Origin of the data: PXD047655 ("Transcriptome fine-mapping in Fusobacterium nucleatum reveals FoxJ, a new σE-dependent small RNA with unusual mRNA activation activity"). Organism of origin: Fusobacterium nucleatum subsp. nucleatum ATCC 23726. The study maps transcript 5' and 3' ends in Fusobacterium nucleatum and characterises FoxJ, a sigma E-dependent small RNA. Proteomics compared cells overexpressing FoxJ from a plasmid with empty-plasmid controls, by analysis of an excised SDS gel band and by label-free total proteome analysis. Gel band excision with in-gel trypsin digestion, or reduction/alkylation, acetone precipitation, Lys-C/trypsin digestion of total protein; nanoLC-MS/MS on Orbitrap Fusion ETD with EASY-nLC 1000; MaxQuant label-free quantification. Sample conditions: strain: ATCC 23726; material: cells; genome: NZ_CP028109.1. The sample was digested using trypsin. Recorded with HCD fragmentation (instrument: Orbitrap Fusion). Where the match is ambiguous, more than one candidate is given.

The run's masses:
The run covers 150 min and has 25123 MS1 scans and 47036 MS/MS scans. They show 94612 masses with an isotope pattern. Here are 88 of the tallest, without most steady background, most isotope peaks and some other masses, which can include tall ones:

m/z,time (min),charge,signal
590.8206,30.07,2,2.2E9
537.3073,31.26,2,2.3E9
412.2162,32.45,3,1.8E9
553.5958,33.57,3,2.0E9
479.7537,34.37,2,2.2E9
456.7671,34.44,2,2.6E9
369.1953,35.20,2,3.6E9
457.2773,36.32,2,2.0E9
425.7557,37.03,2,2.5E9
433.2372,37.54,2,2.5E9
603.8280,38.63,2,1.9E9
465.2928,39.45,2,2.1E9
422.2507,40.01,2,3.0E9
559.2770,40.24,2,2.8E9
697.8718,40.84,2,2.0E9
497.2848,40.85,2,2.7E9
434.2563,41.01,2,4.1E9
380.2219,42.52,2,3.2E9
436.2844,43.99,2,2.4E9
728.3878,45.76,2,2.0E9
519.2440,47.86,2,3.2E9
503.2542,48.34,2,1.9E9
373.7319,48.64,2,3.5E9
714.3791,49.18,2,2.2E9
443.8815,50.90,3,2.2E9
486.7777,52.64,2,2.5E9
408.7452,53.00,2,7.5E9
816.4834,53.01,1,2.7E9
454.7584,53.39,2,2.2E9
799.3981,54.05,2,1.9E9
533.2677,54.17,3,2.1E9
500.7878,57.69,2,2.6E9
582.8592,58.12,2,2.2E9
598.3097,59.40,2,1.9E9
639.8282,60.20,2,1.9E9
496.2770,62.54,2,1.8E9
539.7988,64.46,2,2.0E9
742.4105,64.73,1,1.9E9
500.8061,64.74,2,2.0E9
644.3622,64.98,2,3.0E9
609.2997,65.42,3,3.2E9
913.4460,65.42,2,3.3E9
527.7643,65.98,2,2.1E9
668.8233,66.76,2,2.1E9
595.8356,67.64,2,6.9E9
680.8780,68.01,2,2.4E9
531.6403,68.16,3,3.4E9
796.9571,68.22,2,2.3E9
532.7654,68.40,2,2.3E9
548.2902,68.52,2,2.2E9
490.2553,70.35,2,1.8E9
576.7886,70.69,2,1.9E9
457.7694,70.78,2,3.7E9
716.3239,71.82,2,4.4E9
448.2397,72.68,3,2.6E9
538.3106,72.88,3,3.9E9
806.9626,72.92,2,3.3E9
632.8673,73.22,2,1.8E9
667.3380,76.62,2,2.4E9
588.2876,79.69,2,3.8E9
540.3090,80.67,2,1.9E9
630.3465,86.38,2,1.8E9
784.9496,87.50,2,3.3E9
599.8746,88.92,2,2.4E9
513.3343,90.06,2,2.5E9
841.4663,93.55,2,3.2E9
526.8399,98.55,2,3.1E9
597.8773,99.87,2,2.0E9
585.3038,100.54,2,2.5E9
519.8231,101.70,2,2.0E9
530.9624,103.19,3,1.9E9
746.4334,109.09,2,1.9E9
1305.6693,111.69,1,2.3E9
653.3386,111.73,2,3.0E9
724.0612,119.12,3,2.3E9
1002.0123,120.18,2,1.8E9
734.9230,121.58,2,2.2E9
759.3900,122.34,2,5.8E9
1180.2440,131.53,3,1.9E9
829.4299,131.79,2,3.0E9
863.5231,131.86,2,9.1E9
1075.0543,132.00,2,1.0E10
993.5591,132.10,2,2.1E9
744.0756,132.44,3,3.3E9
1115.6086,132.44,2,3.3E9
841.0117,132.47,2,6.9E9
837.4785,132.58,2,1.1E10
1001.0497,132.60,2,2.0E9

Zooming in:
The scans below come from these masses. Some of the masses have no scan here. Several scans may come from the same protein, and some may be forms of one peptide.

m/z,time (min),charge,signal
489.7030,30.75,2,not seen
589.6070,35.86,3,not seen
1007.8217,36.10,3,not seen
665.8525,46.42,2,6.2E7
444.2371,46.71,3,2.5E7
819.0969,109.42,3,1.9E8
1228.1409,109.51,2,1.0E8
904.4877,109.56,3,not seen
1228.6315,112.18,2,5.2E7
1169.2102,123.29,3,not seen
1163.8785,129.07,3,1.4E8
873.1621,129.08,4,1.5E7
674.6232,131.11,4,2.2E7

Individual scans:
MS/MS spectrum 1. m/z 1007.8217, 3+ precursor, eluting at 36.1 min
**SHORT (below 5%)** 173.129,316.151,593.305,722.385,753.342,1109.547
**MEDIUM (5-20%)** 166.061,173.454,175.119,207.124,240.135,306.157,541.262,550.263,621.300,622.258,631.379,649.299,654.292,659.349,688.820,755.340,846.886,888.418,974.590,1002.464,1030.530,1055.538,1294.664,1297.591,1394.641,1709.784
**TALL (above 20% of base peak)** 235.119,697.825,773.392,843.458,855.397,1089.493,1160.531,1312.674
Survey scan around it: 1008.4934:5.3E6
Top candidate: RDTLVIGN(deam)GADAKSLDPHASNDNPSSNVR (45%); or R(cit)DTLVIGNGADAKSLDPHASNDNPSSNVR (5%)
Source protein: ABC transporter, substrate-binding protein, family 5 (oppA3, D5RBV3), if the peptide is right
Annotated peaks for the first candidate: y1 (175.119); y6 (659.349); y7 (773.392); y8 (888.418); y9 (1002.464); y10 (1089.493); y11 (1160.531); y12 (1297.591); y12^2+ (649.299); y13 (1394.641); y13^2+ (697.825); y14^2+ (755.340); y16 (1709.784); y16^2+ (855.397); y13-18^2+ (688.820); y16-17^2+ (846.886); internal-PH-28 (207.124); internal-PH (235.119); internal-PHA (306.157); internal-SLD (316.151); internal-PHASND (622.258)

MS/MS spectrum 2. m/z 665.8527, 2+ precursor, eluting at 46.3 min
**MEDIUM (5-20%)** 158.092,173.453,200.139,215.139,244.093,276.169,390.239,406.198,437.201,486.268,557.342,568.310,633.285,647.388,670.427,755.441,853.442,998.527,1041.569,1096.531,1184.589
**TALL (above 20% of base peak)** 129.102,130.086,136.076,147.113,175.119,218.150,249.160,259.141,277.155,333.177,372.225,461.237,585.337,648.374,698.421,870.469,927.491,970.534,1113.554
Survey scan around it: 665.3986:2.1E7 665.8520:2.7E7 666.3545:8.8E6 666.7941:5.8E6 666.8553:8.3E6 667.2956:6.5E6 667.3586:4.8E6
Top candidate: RDTLVIGN(deam)GADAK (99%)
Source protein: ABC transporter, substrate-binding protein, family 5 (oppA3, D5RBV3)
Annotated peaks: y1 (147.113); y2 (218.150); y3 (333.177); y5 (461.237); y7 (633.285); b4 (486.268); b5 (585.337); b6 (698.421); b7 (755.441); b8 (870.469); b9 (927.491); b10 (998.527); b11 (1113.554); b12 (1184.589); y1-18 (129.102); y1-17 (130.086); y2-18 (200.139); b5-17 (568.310); b8-17 (853.442); b11-17 (1096.531); a5 (557.342); a6 (670.427); a10 (970.534); internal-TL (215.139); internal-N(deam)GA (244.093)

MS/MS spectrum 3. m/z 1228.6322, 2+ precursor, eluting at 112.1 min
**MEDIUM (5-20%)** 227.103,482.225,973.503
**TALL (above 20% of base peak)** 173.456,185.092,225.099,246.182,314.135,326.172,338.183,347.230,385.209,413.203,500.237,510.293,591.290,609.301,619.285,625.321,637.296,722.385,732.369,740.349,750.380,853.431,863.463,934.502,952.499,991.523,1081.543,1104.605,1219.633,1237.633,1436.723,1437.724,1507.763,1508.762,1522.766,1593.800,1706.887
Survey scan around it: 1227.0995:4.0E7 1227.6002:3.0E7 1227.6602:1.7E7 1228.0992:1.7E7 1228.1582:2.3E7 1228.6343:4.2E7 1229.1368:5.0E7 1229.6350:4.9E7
Top candidate: SPEVSHILAGIN(deam)GVEVLDDYTVK (99%)
Source protein: ABC transporter, substrate-binding protein, family 5 (oppA3, D5RBV3)
Annotated peaks: y2 (246.182); y3 (347.230); y4 (510.293); y5 (625.321); y6 (740.349); y7 (853.431); y8 (952.499); y9 (1081.543); y11 (1237.633); y14 (1522.766); y15 (1593.800); y16 (1706.887); b2 (185.092); b3 (314.135); b4 (413.203); b5 (500.237); b6 (637.296); b7 (750.380); b8 (863.463); b9 (934.502); b10 (991.523); b11 (1104.605); b12 (1219.633); b5-18 (482.225); b6-18 (619.285); b7-18 (732.369); b10-18 (973.503); a4 (385.209); a6 (609.301); a7 (722.385); internal-SH (225.099); internal-PE (227.103); internal-PEV (326.172); internal-SHI (338.183)

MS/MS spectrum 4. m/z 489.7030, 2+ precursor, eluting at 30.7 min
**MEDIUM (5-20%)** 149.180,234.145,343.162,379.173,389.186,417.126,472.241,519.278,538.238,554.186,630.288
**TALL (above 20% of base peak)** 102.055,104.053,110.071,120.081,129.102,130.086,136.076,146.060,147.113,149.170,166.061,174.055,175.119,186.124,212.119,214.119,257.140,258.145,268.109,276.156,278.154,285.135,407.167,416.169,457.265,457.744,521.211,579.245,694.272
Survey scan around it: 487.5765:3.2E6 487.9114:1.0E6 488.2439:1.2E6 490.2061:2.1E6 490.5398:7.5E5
Top candidate: FHN(deam)GDEMK (99%)
Source protein: ABC transporter, substrate-binding protein, family 5 (oppA3, D5RBV3)
Annotated peaks: y1 (147.113); y2 (278.154); y5 (579.245); y6 (694.272); y7^2+ (416.169); b2 (285.135); y1-18 (129.102); y1-17 (130.086); y3-18 (389.186); y7-18^2+ (407.167); a2 (257.140); internal-N(deam)GDE (417.126); imm. E (102.055); imm. M (104.053); imm. H (110.071); imm. F (120.081)

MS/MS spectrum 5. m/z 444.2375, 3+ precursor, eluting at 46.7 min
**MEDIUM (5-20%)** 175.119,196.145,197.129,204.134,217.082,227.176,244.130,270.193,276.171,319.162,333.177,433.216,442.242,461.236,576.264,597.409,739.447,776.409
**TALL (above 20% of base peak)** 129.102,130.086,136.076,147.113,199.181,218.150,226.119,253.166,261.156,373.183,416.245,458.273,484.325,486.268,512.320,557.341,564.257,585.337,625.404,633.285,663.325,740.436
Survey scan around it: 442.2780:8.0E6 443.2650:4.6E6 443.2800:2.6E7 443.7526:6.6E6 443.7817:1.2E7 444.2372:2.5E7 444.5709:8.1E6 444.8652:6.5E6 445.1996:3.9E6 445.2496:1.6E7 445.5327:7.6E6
The same neutral mass as scan 2, in a different charge state and at about the same time. Shared peaks include that scan's b4, b5, y1, y2, y3, y5 and y7.
Top candidate: RDTLVIGN(deam)GADAK (99%)
Source protein: ABC transporter, substrate-binding protein, family 5 (oppA3, D5RBV3)
Annotated peaks: y1 (147.113); y2 (218.150); y3 (333.177); y5 (461.236); y6 (576.264); y7 (633.285); b3 (373.183); b4 (486.268); b5 (585.337); y1-18 (129.102); y1-17 (130.086); a4 (458.273); a5 (557.341)

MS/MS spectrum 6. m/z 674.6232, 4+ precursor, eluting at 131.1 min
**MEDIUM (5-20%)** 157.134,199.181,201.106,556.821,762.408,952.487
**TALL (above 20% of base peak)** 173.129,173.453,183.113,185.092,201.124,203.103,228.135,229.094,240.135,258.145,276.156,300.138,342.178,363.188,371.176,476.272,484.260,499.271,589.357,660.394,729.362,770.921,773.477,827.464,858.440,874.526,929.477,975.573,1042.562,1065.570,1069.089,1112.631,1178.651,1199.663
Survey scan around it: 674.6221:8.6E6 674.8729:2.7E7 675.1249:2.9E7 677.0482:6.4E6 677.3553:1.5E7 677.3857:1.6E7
Top candidate: VTTEKPMAAILNNLSHTTIAILSEK (99%)
Source protein: ABC transporter, substrate-binding protein, family 5 (oppA3, D5RBV3)
Annotated peaks: y2 (276.156); y3 (363.188); y4 (476.272); y5 (589.357); y6 (660.394); y7 (773.477); y8 (874.526); y9 (975.573); y10 (1112.631); y10^2+ (556.821); y11 (1199.663); y14^2+ (770.921); y15^2+ (827.464); y20^2+ (1069.089); b2 (201.124); b8 (858.440); b9 (929.477); b10 (1042.562); y2-18 (258.145); y14-17^2+ (762.408); b2-18 (183.113); a2 (173.129); internal-TT-18 (185.092); internal-TT (203.103); internal-LN (228.135); internal-NN (229.094); internal-PMA (300.138); internal-LNN (342.178); internal-PMAA (371.176); internal-PMAAI (484.260)

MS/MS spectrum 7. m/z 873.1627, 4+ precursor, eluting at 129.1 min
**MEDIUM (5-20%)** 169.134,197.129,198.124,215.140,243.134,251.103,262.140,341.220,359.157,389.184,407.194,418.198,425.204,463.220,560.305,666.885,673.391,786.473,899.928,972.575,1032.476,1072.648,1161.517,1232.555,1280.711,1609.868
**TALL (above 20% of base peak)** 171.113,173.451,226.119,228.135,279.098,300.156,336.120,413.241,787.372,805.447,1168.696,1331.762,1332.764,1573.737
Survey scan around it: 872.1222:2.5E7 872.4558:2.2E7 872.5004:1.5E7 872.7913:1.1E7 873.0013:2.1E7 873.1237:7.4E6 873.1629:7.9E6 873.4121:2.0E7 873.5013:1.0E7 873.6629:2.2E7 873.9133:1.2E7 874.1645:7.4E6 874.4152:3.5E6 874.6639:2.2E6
Top candidate: VQIFDTLMDLDDDGIPQPMLAESWERPDDK (90%)
Source protein: ABC transporter, substrate-binding protein, family 5 (oppA3, D5RBV3)
Annotated peaks: y2 (262.140); y8 (1032.476); y9 (1161.517); y10 (1232.555); y13 (1573.737); y13^2+ (787.372); y15^2+ (899.928); b2 (228.135); b3 (341.220); y3-18 (359.157)
Further peaks fit a co-eluting peptide: GIEIYPVSVLLNEGLK (2+), giving b2 (171.113); b3 (300.156); b4 (413.241); y5 (560.305); y6 (673.391); y7 (786.473); y9 (972.575); y11 (1168.696); y12 (1331.762)

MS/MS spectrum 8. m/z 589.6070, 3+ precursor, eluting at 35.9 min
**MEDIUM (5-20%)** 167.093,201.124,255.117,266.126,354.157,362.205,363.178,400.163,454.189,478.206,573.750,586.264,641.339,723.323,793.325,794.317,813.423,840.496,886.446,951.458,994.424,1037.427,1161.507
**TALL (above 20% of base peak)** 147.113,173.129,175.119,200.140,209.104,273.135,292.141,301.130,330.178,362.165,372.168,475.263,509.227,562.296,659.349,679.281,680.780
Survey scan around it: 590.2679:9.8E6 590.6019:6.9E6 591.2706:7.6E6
Top candidate: SLDPH(cam)ASNDNPSSNVR (35%)
Source protein: ABC transporter, substrate-binding protein, family 5 (oppA3, D5RBV3), if the peptide is right
Annotated peaks: y1 (175.119); y4 (475.263); y5 (562.296); y6 (659.349); y6^2+ (330.178); b2 (201.124); b9 (994.424); y5-17^2+ (273.135); y6-18 (641.339); a2 (173.129); internal-H(cam)A (266.126); internal-PH(cam) (292.141); internal-PH(cam)A (363.178); internal-DPH(cam)A (478.206); internal-PH(cam)ASND (679.281)

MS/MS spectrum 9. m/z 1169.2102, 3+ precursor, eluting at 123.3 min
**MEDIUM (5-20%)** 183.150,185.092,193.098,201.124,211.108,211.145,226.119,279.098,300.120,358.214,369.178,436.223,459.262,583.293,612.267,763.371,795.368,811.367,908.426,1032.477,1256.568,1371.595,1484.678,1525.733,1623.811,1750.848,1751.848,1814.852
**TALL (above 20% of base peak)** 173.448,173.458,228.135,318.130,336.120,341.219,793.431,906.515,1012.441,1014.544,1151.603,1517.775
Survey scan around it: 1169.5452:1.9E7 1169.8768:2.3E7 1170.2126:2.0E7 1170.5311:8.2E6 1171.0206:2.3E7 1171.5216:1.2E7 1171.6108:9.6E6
Relative to scan 7, this peptide measures about 15.99 Da heavier. Shared peaks include scan 7's b2, b3 and y8. Shifted by that mass, divided by the ion's charge: scan 7's y13^2+ to 795.368.
Top candidate: VQIFDTLMDLDDDGIPQPM(ox)LAESWERPDDK (60%)
Source protein: ABC transporter, substrate-binding protein, family 5 (oppA3, D5RBV3), if the peptide is right
Annotated peaks: y8 (1032.477); y13^2+ (795.368); y15 (1814.852); b2 (228.135); b3 (341.219); y13-64 (1525.733); y13-64^2+ (763.371); y15-64 (1750.848); b2-17 (211.108); y15-64 isotope (1751.848)

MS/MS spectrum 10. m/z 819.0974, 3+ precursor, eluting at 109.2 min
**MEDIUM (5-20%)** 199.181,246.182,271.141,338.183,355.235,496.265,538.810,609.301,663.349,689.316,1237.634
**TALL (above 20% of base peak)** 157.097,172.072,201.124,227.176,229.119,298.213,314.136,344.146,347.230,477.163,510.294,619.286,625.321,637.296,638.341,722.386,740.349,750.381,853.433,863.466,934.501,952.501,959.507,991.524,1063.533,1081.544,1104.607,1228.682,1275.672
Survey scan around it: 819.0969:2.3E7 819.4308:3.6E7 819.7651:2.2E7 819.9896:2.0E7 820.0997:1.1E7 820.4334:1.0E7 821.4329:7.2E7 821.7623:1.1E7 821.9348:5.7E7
Compared with scan 3, the neutral mass is about 0.98 Da lighter. Shared peaks include scan 3's y3, y4, y5, y6, y7, y8, y9 and y11.
Top candidate: SPEVSHILAGINGVEVLDDYTVK (99%)
Source protein: ABC transporter, substrate-binding protein, family 5 (oppA3, D5RBV3)
Annotated peaks: y2 (246.182); y3 (347.230); y4 (510.294); y5 (625.321); y6 (740.349); y7 (853.433); y8 (952.501); y9 (1081.544); y11 (1237.634); b3 (314.136); b6 (637.296); b7 (750.381); b8 (863.466); b9 (934.501); b10 (991.524); b10^2+ (496.265); b11 (1104.607); b13 (1275.672); b13^2+ (638.341); y9-18 (1063.533); b6-18 (619.286); a2 (157.097); a6 (609.301); a7 (722.386); internal-NG (172.072); internal-IL-28 (199.181); internal-TV (201.124); internal-IL (227.176); internal-EV (229.119); internal-NGV (271.141); internal-ILA (298.213); internal-SHI (338.183); internal-LDD (344.146); internal-ILAG (355.235); internal-PEVSHI (663.349)

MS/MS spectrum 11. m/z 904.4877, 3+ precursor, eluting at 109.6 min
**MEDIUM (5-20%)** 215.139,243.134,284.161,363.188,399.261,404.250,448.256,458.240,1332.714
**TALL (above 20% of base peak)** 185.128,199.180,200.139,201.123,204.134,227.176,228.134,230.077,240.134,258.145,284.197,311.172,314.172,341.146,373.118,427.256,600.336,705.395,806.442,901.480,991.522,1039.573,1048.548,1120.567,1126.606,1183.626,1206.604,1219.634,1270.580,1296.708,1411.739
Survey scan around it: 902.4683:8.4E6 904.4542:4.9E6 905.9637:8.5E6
Top candidate: VTTEKPM(ox)AAILNNLSHTTIAILSEK (60%)
Source protein: ABC transporter, substrate-binding protein, family 5 (oppA3, D5RBV3), if the peptide is right
Annotated peaks: y3 (363.188); y11^2+ (600.336); b2 (201.123); y2-18 (258.145); y13-17^2+ (705.395); b3-18 (284.161)
Further peaks fit a co-eluting peptide: ILGIDIGSPLLSMHSVR (2+), giving b2 (227.176); b3 (284.197); y9 (1039.573); y10 (1126.606); y11 (1183.626); y12 (1296.708); y13 (1411.739)

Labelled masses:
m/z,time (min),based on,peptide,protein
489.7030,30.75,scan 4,FHN(deam)GDEMK,oppA3
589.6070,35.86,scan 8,SLDPH(cam)ASNDNPSSNVR (only a guess),"oppA3, if the peptide is right"
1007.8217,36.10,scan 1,RDTLVIGN(deam)GADAKSLDPHASNDNPSSNVR (only a guess),"oppA3, if the peptide is right"
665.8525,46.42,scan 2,RDTLVIGN(deam)GADAK,oppA3
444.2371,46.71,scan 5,RDTLVIGN(deam)GADAK,oppA3
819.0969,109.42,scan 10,SPEVSHILAGINGVEVLDDYTVK,oppA3
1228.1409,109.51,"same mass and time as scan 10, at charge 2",SPEVSHILAGINGVEVLDDYTVK,oppA3
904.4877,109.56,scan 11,VTTEKPM(ox)AAILNNLSHTTIAILSEK (uncertain),"oppA3, if the peptide is right"
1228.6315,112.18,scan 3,SPEVSHILAGIN(deam)GVEVLDDYTVK,oppA3
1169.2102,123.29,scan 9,VQIFDTLMDLDDDGIPQPM(ox)LAESWERPDDK (uncertain),"oppA3, if the peptide is right"
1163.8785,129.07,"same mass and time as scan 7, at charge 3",VQIFDTLMDLDDDGIPQPMLAESWERPDDK,oppA3
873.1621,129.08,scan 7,VQIFDTLMDLDDDGIPQPMLAESWERPDDK,oppA3
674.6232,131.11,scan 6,VTTEKPMAAILNNLSHTTIAILSEK,oppA3

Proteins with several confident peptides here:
- Scans 2, 3, 4, 5, 6, 7 and 10: 5 peptides of ABC transporter, substrate-binding protein, family 5 (oppA3, D5RBV3). These scans cover residues 37-49, 66-95, 107-114 and 128-175 of its 511 residues. Scans 1, 8, 9 and 11 may belong here too.